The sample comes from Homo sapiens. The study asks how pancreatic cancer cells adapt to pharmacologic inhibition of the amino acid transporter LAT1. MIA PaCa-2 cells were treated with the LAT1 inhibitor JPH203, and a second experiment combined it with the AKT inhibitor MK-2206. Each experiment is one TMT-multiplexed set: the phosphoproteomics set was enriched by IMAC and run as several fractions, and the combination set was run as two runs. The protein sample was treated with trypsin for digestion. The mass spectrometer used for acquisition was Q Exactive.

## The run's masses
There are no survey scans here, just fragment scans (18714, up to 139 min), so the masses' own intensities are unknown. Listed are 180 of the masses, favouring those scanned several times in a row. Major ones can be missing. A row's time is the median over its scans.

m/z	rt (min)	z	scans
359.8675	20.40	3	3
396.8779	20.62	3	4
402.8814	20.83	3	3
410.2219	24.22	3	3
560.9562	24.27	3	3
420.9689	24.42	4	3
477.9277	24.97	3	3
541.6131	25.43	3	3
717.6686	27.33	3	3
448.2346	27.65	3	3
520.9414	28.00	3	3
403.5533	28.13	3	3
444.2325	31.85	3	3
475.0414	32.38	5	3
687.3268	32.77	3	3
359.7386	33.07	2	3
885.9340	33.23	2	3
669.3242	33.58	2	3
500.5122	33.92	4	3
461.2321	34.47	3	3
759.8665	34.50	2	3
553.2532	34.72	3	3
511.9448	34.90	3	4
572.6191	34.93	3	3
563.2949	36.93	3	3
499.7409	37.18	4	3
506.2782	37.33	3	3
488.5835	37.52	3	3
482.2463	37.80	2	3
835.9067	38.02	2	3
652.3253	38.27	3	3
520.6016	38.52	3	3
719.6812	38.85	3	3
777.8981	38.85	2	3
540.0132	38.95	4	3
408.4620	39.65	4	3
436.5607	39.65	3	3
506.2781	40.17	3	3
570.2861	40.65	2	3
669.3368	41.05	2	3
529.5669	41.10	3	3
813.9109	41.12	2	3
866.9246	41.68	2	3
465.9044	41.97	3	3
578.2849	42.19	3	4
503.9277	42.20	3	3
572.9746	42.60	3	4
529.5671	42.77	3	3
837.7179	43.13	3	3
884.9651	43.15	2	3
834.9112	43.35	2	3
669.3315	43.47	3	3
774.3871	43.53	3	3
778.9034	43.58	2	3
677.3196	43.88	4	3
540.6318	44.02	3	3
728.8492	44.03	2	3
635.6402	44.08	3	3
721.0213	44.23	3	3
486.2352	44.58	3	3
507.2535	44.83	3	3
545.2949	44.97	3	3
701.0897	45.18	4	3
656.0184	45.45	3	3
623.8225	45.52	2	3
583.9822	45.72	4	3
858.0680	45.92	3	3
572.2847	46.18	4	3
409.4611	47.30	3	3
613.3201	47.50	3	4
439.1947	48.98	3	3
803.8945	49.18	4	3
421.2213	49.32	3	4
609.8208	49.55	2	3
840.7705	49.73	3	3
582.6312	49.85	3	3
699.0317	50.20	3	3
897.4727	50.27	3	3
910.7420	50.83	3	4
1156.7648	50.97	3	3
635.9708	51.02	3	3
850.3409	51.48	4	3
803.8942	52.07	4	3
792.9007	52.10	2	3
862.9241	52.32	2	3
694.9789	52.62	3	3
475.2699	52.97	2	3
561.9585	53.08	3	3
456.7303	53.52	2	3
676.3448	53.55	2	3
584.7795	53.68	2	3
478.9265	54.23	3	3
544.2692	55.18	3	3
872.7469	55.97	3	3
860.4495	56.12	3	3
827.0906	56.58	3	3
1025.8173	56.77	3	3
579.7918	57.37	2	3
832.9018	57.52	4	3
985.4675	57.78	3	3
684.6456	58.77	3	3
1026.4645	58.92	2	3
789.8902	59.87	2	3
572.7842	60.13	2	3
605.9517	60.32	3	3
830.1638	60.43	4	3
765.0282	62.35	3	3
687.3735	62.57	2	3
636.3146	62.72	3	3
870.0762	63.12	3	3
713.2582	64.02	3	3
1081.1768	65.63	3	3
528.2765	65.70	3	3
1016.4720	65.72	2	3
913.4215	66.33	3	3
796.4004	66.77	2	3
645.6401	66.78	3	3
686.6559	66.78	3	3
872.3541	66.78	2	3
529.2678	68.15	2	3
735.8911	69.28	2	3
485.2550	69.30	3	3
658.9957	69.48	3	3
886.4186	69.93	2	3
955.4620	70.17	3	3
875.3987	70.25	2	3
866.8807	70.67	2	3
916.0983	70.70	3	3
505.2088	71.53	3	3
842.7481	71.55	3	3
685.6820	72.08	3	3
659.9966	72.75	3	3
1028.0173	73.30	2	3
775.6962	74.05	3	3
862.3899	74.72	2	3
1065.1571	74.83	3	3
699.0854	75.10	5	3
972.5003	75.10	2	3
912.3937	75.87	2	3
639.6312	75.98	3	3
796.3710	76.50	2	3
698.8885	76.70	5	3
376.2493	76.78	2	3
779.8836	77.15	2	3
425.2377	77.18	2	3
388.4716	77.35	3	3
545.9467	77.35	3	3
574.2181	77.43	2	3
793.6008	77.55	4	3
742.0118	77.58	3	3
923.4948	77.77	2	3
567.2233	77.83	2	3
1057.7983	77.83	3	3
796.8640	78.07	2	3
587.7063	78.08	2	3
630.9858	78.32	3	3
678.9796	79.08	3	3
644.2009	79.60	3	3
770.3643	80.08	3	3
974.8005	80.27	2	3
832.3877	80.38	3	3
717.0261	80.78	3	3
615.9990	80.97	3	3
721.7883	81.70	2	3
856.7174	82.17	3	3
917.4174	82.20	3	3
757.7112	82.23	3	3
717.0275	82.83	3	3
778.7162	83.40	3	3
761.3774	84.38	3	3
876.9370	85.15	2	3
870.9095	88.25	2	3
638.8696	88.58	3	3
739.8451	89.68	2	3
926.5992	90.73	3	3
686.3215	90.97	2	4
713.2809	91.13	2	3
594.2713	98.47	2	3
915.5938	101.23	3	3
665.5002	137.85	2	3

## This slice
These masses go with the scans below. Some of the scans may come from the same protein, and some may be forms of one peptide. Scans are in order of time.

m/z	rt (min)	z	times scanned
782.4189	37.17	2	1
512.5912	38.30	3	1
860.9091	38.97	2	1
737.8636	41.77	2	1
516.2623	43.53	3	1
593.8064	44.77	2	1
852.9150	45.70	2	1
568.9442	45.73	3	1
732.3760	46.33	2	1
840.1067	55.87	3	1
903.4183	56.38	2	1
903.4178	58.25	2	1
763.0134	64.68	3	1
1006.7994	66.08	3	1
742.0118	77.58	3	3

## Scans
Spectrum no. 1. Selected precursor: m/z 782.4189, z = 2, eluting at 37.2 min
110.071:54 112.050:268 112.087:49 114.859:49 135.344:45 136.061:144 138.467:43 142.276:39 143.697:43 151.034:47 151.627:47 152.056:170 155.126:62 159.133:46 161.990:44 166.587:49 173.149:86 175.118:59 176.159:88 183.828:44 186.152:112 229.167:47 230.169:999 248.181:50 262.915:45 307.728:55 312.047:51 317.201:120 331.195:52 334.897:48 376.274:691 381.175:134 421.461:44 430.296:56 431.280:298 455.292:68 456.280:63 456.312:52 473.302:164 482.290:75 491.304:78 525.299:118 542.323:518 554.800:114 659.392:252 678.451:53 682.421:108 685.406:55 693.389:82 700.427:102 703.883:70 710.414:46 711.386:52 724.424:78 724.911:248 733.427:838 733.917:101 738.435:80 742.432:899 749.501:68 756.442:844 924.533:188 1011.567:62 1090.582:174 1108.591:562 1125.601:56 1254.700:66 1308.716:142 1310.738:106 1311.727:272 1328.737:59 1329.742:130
Peak labels: 376.274 y1, 491.304 y2, 659.392 y4, 756.442 y5, 924.533 y7, 317.201 b1, 473.302 b2, 738.435 y5-H2O, 455.292 b2-H2O, 456.280 b2-NH3, 542.323 b3-H3PO4, 710.414 b5-H3PO4, 1090.582 b9-H3PO4, 733.427 parent-H3PO4²⁺, 381.175 int PPAD, 112.087 R-NH3 immonium, 230.169 cleaved tag
Rank 1: (tmt)-SRS(ph)PAPPADK(tmt)
Match probability: 99%

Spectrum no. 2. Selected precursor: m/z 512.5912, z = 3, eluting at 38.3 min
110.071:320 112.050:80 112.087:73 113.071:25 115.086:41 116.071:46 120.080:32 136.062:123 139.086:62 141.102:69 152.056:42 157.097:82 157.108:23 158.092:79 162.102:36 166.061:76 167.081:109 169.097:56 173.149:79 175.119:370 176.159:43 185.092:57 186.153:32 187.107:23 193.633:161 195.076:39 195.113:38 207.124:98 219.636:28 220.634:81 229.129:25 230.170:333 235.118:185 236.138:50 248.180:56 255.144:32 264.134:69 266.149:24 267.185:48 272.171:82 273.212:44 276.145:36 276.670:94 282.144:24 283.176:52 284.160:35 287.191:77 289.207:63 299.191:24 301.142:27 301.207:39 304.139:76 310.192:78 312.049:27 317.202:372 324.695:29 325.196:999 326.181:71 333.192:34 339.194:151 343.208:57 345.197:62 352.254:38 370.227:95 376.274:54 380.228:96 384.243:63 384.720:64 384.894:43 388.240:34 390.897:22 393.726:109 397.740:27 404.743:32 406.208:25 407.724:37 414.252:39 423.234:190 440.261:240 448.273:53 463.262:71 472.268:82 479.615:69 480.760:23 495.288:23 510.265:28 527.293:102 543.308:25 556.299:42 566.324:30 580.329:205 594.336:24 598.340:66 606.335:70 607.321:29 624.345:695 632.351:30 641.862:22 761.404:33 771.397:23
Peak labels: 175.119 y1, 343.208 y3, 440.261 y4, 220.634 y4²⁺, 527.293 y5, 624.345 y6, 761.404 y7, 317.202 b1, 414.252 b2, 157.108 y1-H2O, 158.092 y1-NH3, 229.129 y2-NH3, 325.196 y3-H2O, 326.181 y3-NH3, 423.234 y4-NH3, 510.265 y5-NH3, 255.144 y5-H2O²⁺, 606.335 y6-H2O, 607.321 y6-NH3, 580.329 b4-H3PO4, 407.724 b6-H3PO4²⁺, 289.207 a1, 264.134 int PSP-H2O, 266.149 int PPA, 282.144 int PSP, 110.071 H immonium, 112.087 R-NH3 immonium, 230.170 cleaved tag
Rank 1: (tmt)-SPPS(ph)PHPSPPAR
Match probability: 99%

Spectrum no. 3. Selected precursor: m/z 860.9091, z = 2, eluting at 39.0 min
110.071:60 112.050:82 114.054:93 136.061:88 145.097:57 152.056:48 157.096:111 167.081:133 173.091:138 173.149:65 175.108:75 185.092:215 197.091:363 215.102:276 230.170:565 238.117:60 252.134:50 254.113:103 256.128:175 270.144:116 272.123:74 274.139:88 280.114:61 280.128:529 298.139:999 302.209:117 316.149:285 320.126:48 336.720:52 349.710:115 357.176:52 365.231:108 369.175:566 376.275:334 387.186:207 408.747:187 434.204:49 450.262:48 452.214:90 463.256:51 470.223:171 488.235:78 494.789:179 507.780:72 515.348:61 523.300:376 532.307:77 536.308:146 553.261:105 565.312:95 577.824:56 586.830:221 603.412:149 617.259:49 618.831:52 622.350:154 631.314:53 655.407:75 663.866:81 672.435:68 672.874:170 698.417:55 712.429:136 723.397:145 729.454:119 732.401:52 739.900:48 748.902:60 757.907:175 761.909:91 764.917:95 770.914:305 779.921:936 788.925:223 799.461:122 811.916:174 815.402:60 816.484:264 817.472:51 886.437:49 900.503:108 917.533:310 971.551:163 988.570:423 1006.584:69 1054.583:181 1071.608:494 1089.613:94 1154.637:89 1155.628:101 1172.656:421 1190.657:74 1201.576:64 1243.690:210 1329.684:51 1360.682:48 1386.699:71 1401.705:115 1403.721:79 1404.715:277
Peak labels: 376.275 y1, 603.412 y3, 114.054 b1, 215.102 b2, 316.149 b3, 387.186 b4, 488.235 b5, 515.348 y2-NH3, 672.435 y4-H3PO4, 729.454 y5-H3PO4, 816.484 y6-H3PO4, 917.533 y7-H3PO4, 988.570 y8-H3PO4, 494.789 y8-H3PO4²⁺, 618.831 y10-H3PO4²⁺, 197.091 b2-H2O, 298.139 b3-H2O, 369.175 b4-H2O, 470.223 b5-H2O, 617.259 b6-H2O, 811.916 parent-H3PO4²⁺, 256.128 int TTA-H2O, 274.139 int TTA, 320.126 int ATM(ox), 230.170 cleaved tag
Rank 1: (ac)-ATTATM(ox)ATSGS(ph)ARK(tmt)
Match probability: 99%

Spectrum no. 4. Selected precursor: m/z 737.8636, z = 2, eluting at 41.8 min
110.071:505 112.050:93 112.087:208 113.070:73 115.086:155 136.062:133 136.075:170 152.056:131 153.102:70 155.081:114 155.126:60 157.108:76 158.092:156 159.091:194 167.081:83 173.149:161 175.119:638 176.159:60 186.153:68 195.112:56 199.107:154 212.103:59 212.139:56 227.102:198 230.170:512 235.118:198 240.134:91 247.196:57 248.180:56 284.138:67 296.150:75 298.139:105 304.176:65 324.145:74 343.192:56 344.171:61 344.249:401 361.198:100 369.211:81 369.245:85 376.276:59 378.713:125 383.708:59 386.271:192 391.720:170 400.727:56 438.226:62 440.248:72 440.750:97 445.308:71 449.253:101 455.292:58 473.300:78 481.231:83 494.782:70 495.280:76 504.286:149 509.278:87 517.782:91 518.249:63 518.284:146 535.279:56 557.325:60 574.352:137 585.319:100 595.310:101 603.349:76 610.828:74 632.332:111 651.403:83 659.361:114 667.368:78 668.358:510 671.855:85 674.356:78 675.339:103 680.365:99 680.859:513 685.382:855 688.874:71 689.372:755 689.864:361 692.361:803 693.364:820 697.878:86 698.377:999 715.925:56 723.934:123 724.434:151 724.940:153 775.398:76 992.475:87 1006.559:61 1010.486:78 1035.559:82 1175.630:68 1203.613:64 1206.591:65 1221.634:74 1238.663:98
Peak labels: 175.119 y1, 361.198 y2, 595.310 y4, 692.361 y5, 386.271 b1, 473.300 b2, 157.108 y1-H2O, 158.092 y1-NH3, 344.171 y2-NH3, 481.231 y3-NH3, 675.339 y5-NH3, 775.398 y6-H3PO4, 455.292 b2-H2O, 585.319 b3-NH3, 685.382 b4-H3PO4, 343.192 b4-H3PO4²⁺, 391.720 b5-H3PO4²⁺, 440.248 b6-H3PO4²⁺, 445.308 a2, 574.352 a3, 688.874 parent-H3PO4²⁺, 518.249 int PPHW, 110.071 H immonium, 112.087 R-NH3 immonium, 159.091 W immonium, 230.170 cleaved tag
Rank 1: (tmt)-RSET(ph)PPHWR
Match probability: 99%

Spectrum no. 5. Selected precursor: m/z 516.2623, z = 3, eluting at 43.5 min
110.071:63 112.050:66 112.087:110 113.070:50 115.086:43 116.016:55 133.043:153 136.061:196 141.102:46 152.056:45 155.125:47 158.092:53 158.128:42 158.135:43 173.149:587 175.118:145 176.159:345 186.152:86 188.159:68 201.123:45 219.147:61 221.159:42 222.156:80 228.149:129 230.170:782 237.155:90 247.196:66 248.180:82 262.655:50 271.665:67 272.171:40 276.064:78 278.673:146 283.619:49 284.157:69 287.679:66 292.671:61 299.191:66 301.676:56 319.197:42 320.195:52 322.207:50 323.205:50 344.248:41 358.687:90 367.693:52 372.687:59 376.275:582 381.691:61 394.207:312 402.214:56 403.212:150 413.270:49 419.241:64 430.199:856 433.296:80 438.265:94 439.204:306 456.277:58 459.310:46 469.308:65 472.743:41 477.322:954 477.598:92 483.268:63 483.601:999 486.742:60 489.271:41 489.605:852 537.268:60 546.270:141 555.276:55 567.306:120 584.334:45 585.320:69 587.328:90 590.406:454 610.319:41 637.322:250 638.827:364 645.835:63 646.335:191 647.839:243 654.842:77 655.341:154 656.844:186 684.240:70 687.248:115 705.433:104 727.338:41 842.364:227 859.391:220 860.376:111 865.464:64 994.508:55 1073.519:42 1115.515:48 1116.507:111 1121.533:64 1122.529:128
Peak labels: 376.275 y1, 477.322 y2, 590.406 y3, 705.433 y4, 865.464 y5, 994.508 y6, 459.310 y2-H2O, 228.149 b2-H3PO4²⁺, 584.334 b3-H3PO4, 292.671 b3-H3PO4²⁺, 372.687 b4-H3PO4²⁺, 859.391 b5-H3PO4, 430.199 b5-H3PO4²⁺, 486.742 b6-H3PO4²⁺, 1073.519 b7-H3PO4, 537.268 b7-H3PO4²⁺, 483.601 parent-H3PO4³⁺, 112.087 R-NH3 immonium, 133.043 C(cam) immonium, 230.170 cleaved tag
Rank 1: (tmt)-S(ph)REC(cam)DITK(tmt)
Match probability: 99%

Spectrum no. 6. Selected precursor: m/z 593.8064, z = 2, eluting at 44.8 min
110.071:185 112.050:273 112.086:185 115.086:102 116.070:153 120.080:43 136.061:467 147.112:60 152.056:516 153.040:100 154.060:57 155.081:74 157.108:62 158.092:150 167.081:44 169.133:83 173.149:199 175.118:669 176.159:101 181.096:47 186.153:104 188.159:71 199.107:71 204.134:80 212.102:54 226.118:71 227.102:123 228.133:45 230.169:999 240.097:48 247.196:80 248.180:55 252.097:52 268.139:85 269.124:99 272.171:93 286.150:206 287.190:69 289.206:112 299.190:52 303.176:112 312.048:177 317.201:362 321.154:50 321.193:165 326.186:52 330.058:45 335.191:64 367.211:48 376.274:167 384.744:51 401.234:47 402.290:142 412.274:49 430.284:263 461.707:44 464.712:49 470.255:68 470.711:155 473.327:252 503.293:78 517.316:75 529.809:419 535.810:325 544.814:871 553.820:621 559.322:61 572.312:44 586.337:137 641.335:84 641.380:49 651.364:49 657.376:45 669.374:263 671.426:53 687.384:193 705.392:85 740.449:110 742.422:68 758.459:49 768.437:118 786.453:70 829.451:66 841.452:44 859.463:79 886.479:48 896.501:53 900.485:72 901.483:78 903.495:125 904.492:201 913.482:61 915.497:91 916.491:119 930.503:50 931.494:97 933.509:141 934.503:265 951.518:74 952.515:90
Peak labels: 175.118 y1, 303.176 y2, 503.293 y4, 317.201 b1, 430.284 b2, 517.316 b3, 157.108 y1-H2O, 158.092 y1-NH3, 286.150 y2-NH3, 572.312 y5-H3PO4, 412.274 b2-H2O, 586.337 b4-H3PO4, 687.384 b5-H3PO4, 786.453 b6-H3PO4, 289.206 a1, 402.290 a2, 544.814 parent-H3PO4²⁺, 112.086 R-NH3 immonium, 230.169 cleaved tag
Rank 1: (tmt)-SISS(ph)TVQR
Match probability: 95%

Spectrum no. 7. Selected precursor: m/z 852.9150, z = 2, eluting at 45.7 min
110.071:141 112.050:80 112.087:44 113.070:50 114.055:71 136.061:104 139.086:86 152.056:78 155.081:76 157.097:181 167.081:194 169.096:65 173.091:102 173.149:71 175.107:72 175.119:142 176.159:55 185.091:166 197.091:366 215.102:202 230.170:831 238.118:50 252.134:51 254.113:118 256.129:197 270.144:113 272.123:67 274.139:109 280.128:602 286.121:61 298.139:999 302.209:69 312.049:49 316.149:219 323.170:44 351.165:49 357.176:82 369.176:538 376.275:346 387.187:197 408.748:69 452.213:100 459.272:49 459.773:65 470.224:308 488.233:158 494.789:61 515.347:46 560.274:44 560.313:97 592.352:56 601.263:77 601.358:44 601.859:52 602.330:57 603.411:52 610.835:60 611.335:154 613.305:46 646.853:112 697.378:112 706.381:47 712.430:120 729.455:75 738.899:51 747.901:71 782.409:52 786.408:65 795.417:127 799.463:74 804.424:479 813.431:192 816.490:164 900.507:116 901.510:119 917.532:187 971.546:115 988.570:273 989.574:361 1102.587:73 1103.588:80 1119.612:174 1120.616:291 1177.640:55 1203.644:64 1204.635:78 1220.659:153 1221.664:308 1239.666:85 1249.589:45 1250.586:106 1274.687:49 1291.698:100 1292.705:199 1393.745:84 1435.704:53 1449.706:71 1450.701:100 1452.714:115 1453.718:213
Against scan 3, the neutral mass is about 15.99 Da lighter. Shared peaks include scan 3's b1, b2, b3, b4, b5, y1 and y3.
Peak labels: 376.275 y1, 603.411 y3, 114.055 b1, 215.102 b2, 316.149 b3, 387.187 b4, 488.233 b5, 515.347 y2-NH3, 729.455 y5-H3PO4, 816.490 y6-H3PO4, 917.532 y7-H3PO4, 459.272 y7-H3PO4²⁺, 988.570 y8-H3PO4, 494.789 y8-H3PO4²⁺, 1119.612 y9-H3PO4, 560.313 y9-H3PO4²⁺, 1220.659 y10-H3PO4, 610.835 y10-H3PO4²⁺, 1291.698 y11-H3PO4, 197.091 b2-H2O, 298.139 b3-H2O, 369.176 b4-H2O, 470.224 b5-H2O, 601.263 b6-H2O, 256.129 int TTA-H2O, 274.139 int TTA, 112.087 R-NH3 immonium, 230.170 cleaved tag
Rank 1: (ac)-ATTATMATSGS(ph)ARK(tmt)
Match probability: 80%
Alternative assignments: (ac)-ATTATMATS(ph)GSARK(tmt), probability 20%
The site of the modification is ambiguous.

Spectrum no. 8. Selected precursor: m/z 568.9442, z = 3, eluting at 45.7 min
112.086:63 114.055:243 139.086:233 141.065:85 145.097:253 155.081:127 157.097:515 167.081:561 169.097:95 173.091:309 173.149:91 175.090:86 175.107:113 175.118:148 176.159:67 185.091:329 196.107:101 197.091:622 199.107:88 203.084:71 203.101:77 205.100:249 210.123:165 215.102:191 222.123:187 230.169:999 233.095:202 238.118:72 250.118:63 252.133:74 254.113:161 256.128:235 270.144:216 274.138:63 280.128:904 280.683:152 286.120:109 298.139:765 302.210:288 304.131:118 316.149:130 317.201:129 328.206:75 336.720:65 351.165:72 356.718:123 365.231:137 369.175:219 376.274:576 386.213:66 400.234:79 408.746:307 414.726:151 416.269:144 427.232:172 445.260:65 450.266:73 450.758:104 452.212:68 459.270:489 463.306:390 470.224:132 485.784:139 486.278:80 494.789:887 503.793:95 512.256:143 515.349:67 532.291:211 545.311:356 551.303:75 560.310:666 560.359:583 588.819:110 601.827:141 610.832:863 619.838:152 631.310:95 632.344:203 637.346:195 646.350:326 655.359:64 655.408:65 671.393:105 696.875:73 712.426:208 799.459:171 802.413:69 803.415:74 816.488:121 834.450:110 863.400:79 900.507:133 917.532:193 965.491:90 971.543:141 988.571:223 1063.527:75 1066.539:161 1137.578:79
Against scan 3, this peptide measures about 15.99 Da lighter. The peaks in common include scan 3's b1, b2, b3 and y1.
Peak labels: 376.274 y1, 302.210 y3²⁺, 114.055 b1, 215.102 b2, 316.149 b3, 515.349 y2-NH3, 336.720 y4-H3PO4²⁺, 365.231 y5-H3PO4²⁺, 816.488 y6-H3PO4, 408.746 y6-H3PO4²⁺, 917.532 y7-H3PO4, 459.270 y7-H3PO4²⁺, 988.571 y8-H3PO4, 494.789 y8-H3PO4²⁺, 560.310 y9-H3PO4²⁺, 610.832 y10-H3PO4²⁺, 646.350 y11-H3PO4²⁺, 696.875 y12-H3PO4²⁺, 197.091 b2-H2O, 298.139 b3-H2O, 369.175 b4-H2O, 470.224 b5-H2O, 256.128 int TTA-H2O, 274.138 int TTA, 286.120 int ATM-H2O, 304.131 int ATM, 112.086 R-NH3 immonium, 230.169 cleaved tag
Rank 1: (ac)-ATTATMATSGS(ph)ARK(tmt)
Match probability: 98%

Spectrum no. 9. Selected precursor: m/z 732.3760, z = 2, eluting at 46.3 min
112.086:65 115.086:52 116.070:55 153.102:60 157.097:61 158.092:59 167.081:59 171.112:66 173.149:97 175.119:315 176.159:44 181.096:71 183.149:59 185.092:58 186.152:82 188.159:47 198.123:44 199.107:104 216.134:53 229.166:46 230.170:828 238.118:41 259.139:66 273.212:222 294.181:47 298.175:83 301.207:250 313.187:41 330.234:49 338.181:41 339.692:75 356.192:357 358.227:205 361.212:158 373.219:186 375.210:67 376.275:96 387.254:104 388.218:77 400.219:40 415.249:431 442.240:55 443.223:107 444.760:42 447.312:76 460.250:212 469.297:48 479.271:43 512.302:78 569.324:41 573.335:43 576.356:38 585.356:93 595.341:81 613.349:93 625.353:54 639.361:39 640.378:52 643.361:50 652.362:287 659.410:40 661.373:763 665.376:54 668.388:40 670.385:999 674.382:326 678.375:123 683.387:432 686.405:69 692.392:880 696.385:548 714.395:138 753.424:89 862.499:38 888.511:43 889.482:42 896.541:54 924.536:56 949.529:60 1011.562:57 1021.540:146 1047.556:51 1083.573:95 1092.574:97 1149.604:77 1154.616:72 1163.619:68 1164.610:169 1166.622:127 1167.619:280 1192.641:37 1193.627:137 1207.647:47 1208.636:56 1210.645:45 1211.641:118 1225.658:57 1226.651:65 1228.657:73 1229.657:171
Peak labels: 175.119 y1, 373.219 y3, 460.250 y4, 573.335 y5, 670.385 y6, 301.207 b1, 358.227 b2, 415.249 b3, 512.302 b4, 613.349 b5, 158.092 y1-NH3, 259.139 y2-NH3, 356.192 y3-NH3, 442.240 y4-H2O, 443.223 y4-NH3, 753.424 y7-H3PO4, 595.341 b5-H2O, 696.385 b6-H3PO4, 273.212 a1, 330.234 a2, 387.254 a3, 585.356 a5, 683.387 parent-H3PO4²⁺, 298.175 int PLS, 112.086 R-NH3 immonium, 230.170 cleaved tag
Rank 1: (tmt)-AGGPTT(ph)PLSPTR
Match probability: 98%

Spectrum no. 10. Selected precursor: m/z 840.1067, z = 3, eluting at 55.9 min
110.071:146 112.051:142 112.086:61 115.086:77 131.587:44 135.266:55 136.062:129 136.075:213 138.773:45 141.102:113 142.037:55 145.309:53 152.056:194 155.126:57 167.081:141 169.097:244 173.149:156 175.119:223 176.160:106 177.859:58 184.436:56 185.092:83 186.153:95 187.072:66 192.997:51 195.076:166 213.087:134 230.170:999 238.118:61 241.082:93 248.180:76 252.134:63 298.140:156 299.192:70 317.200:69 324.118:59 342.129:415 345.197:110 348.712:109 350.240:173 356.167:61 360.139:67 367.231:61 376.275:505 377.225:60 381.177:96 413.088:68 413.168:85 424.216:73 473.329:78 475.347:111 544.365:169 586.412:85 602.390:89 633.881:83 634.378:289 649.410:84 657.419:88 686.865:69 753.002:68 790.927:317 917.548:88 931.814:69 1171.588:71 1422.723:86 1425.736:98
Peak labels: no assignments
Rank 1: unknown

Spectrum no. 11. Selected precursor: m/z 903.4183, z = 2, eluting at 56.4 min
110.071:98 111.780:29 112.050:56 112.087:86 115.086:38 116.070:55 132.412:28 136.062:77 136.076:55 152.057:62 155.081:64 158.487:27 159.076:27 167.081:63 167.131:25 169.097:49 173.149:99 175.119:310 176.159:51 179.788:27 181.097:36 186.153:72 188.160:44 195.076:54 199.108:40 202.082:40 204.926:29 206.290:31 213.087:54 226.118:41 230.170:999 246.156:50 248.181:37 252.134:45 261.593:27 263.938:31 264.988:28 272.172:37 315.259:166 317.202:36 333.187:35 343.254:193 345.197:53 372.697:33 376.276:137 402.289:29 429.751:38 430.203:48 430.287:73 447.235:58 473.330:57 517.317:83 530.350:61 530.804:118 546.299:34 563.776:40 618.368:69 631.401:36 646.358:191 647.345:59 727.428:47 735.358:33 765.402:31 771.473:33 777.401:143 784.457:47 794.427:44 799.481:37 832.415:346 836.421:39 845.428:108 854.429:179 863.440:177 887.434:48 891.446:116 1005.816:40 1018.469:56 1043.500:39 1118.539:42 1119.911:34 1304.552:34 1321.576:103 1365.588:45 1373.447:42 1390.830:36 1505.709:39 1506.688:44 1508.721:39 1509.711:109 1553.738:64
Peak labels: 175.119 y1, 246.156 y2, 333.187 y3, 447.235 y4, 546.299 y5, 647.345 y6, 343.254 b1, 430.287 b2, 517.317 b3, 646.358 b4, 777.401 b5, 891.446 b6, 430.203 y4-NH3, 315.259 a1, 402.289 a2, 618.368 a4, 854.429 parent-H3PO4²⁺, 112.087 R-NH3 immonium, 230.170 cleaved tag
Rank 1: (tmt)-LSSEMNTS(ph)TVNSAR
Match probability: 65%
Alternative assignments: (tmt)-LSSEMNT(ph)STVNSAR, probability 35%
The site of the modification is ambiguous.

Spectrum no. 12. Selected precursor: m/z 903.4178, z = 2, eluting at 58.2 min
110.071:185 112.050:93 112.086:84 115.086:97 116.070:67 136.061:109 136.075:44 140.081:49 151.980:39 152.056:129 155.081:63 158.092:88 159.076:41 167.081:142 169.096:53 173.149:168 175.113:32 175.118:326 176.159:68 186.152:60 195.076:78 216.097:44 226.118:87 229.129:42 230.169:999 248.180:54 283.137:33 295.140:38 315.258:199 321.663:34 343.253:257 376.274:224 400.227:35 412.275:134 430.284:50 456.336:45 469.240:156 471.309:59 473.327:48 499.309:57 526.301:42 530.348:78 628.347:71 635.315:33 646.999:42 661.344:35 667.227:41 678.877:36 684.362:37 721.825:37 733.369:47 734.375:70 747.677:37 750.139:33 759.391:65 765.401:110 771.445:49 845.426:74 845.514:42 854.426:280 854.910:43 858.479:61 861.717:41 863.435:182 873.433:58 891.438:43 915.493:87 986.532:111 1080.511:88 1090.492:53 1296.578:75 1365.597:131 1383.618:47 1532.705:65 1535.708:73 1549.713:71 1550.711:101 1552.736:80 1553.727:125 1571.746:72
Peak labels: 175.118 y1, 734.375 y7, 1080.511 y10, 1296.578 y12, 343.253 b1, 158.092 y1-NH3, 229.129 y2-NH3, 1365.597 y13-H3PO4, 412.275 b2-H3PO4, 499.309 b3-H3PO4, 628.347 b4-H3PO4, 759.391 b5-H3PO4, 873.433 b6-H3PO4, 315.258 a1, 854.426 parent-H3PO4²⁺, 112.086 R-NH3 immonium, 230.169 cleaved tag
Rank 1: (tmt)-LS(ph)SEMNTSTVNSAR
Match probability: 70%
Alternative assignments: (tmt)-LSS(ph)EMNTSTVNSAR, probability 30%
The site of the modification is ambiguous.

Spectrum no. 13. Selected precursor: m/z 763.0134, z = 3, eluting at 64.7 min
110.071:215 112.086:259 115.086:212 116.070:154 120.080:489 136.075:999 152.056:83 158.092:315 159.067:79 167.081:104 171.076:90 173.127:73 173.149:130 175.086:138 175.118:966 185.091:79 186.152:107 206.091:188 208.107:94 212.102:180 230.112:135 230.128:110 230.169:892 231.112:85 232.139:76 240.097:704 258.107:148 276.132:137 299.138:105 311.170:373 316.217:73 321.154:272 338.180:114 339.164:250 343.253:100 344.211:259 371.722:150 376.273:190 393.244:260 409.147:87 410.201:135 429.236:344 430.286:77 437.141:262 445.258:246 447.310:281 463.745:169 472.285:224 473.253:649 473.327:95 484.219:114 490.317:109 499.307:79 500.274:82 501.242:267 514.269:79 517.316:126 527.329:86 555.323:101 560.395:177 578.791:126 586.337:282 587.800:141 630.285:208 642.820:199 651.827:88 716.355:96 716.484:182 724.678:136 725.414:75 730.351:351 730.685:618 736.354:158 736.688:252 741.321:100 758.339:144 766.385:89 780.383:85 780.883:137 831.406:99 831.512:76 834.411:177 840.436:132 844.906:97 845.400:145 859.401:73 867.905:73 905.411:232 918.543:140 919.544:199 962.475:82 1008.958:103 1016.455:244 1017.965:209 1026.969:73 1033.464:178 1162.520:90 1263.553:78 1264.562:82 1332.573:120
Peak labels: 175.118 y1, 338.180 y2, 501.242 y3, 630.285 y4, 758.339 y5, 905.411 y6, 1033.464 y7, 1162.520 y8, 1263.553 y9, 344.211 b1, 473.253 b2, 586.337 b3, 371.722 b4²⁺, 429.236 b5²⁺, 158.092 y1-NH3, 321.154 y2-NH3, 484.219 y3-NH3, 741.321 y5-NH3, 1332.573 y10-H3PO4, 725.414 b4-NH3, 840.436 b5-NH3, 463.745 b6-H3PO4²⁺, 514.269 b7-H3PO4²⁺, 578.791 b8-H3PO4²⁺, 642.820 b9-H3PO4²⁺, 716.355 b10-H3PO4²⁺, 780.383 b11-H3PO4²⁺, 844.906 b12-H3PO4²⁺, 316.217 a1, 445.258 a2, 730.351 parent-H3PO4³⁺, 230.112 int EQ-CO, 240.097 int EQ-H2O, 258.107 int EQ, 276.132 int QF, 112.086 R-NH3 immonium, 120.080 F immonium, 136.075 Y immonium, 230.169 cleaved tag, 730.685 parent-H3PO4³⁺ isotope, 780.883 b11-H3PO4²⁺ isotope, 845.400 b12-H3PO4²⁺ isotope, 1264.562 y9 isotope
Rank 1: (tmt)-NELRDS(ph)TEQFQEYYR
Match probability: 98%

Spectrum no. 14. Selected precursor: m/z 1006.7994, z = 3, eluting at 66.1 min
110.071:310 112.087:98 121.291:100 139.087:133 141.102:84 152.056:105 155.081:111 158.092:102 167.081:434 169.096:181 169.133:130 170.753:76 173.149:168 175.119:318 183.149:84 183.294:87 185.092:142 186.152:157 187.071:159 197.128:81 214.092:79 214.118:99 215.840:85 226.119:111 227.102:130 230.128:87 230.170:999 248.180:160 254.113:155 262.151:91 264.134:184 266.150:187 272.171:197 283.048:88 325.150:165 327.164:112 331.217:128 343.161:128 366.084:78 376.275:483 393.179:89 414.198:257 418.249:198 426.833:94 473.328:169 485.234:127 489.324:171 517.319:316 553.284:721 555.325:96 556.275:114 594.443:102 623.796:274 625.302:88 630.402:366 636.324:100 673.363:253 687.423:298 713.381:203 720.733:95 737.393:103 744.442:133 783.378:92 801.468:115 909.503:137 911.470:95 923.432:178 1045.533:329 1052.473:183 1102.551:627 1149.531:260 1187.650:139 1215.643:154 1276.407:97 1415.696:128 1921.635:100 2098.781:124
Peak labels: 175.119 y1, 262.151 y2, 553.284 y5, 783.378 y7, 331.217 b1, 418.249 b2, 517.319 b3, 630.402 b4, 687.423 b5, 744.442 b6, 801.468 b7, 1045.533 b9, 1102.551 b10, 1215.643 b11, 158.092 y1-NH3, 923.432 y9-CH4SO, 1052.473 y10-CH4SO, 1149.531 y11-CH4SO, 489.324 a3, 1187.650 a11, 110.071 H immonium, 112.087 R-NH3 immonium, 230.170 cleaved tag
Rank 1: (tmt)-TSVLGGGEDGIEPVS(ph)PPEGM(ox)TEPGHSR with an M+1 precursor
Match probability: 95%

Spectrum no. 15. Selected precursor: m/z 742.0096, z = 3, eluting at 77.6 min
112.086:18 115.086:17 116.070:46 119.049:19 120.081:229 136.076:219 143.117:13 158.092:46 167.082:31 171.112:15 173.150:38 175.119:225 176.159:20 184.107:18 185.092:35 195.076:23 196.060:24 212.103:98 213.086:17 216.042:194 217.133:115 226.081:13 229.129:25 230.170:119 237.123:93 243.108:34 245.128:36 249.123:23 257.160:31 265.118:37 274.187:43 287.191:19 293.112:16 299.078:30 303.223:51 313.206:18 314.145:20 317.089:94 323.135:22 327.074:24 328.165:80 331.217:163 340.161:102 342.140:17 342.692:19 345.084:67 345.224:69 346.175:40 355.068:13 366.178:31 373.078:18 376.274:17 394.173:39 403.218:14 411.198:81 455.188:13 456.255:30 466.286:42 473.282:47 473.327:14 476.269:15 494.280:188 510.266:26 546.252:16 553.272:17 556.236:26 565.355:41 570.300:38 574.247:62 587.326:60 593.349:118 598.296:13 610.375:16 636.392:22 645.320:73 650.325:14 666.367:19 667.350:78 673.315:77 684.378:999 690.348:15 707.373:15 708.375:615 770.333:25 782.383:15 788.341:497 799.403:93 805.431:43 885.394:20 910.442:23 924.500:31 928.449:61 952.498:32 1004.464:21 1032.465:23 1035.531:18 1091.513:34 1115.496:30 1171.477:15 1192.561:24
Peak labels: 175.119 y1, 274.187 y2, 345.224 y3, 473.282 y4, 587.326 y5, 684.378 y6, 342.692 y6²⁺, 799.403 y7, 928.449 y8, 1091.513 y9, 331.217 b1, 494.280 b2, 593.349 b3, 708.375 b4, 805.431 b5, 952.498 b6, 158.092 y1-NH3, 257.160 y2-NH3, 456.255 y4-NH3, 570.300 y5-NH3, 667.350 y6-NH3, 782.383 y7-NH3, 910.442 y8-H2O, 476.269 b2-H2O, 1035.531 b7-H3PO4, 1115.496 b7-H2O, 303.223 a1, 466.286 a2, 565.355 a3, 924.500 a6, 143.117 int AV-CO, 171.112 int AV, 184.107 int PN-CO, 185.092 int DP-CO, 212.103 int PN, 213.086 int DP, 217.133 int PF-CO, 243.108 int NQ, 245.128 int PF, 265.118 int YE-CO, 293.112 int YE, 314.145 int NQA, 317.089 int T(ph)Y-CO, 327.074 int T(ph)Y-H2O, 340.161 int PNQ, 345.084 int T(ph)Y, 411.198 int PNQA, 455.188 int DPNQ, 510.266 int PNQAV, 112.086 R-NH3 immonium, 120.081 F immonium, 136.076 Y immonium, 230.170 cleaved tag
Rank 1: (tmt)-TYVDPFT(ph)YEDPNQAVR
Match probability: 50%
Alternative assignments: (tmt)-TYVDPFTY(ph)EDPNQAVR, probability 40%; (tmt)-TY(ph)VDPFTYEDPNQAVR, probability 10%
The site of the modification is ambiguous.

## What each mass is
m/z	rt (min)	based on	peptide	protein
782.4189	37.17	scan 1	(tmt)-SRS(ph)PAPPADK(tmt)	NCOR2
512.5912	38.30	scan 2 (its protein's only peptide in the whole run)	(tmt)-SPPS(ph)PHPSPPAR	CNTLN (rests on one peptide)
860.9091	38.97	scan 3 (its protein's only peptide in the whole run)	(ac)-ATTATM(ox)ATSGS(ph)ARK(tmt)	EIF4A3 (rests on one peptide)
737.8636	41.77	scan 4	(tmt)-RSET(ph)PPHWR	PPIG
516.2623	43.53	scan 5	(tmt)-S(ph)REC(cam)DITK(tmt)	PPIG
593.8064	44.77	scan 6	(tmt)-SISS(ph)TVQR	RHBDF2
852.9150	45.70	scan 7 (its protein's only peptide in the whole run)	(ac)-ATTATMATSGS(ph)ARK(tmt) (site uncertain)	EIF4A3 (rests on one peptide)
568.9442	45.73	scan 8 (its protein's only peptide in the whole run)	(ac)-ATTATMATSGS(ph)ARK(tmt)	EIF4A3 (rests on one peptide)
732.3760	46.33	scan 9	(tmt)-AGGPTT(ph)PLSPTR	LMNB1
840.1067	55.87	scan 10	unassigned	-
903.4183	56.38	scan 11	(tmt)-LSSEMNTS(ph)TVNSAR (site uncertain)	LMNB1
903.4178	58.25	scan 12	(tmt)-LS(ph)SEMNTSTVNSAR (site uncertain)	LMNB1
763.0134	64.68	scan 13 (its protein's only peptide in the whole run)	(tmt)-NELRDS(ph)TEQFQEYYR	WDR47 (rests on one peptide)
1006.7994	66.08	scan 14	(tmt)-TSVLGGGEDGIEPVS(ph)PPEGM(ox)TEPGHSR with an M+1 precursor	NCOR2
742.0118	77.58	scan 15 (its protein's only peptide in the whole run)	(tmt)-TYVDPFT(ph)YEDPNQAVR (site uncertain)	EPHA4 (rests on one peptide)

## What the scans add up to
- Scans 1 and 14: 2 peptides of Nuclear receptor corepressor 2 (NCOR2, Q9Y618). These scans cover residues 1023-1032 and 2209-2235 of its 2514 residues.
- Scans 4 and 5: 2 peptides of Peptidyl-prolyl cis-trans isomerase G (PPIG, Q13427). These scans cover residues 355-363 and 546-553 of its 754 residues.
- Scans 9, 11 and 12: 2 peptides of Lamin-B1 (LMNB1, P20700). These scans cover residues 15-26 and 277-290 of its 586 residues.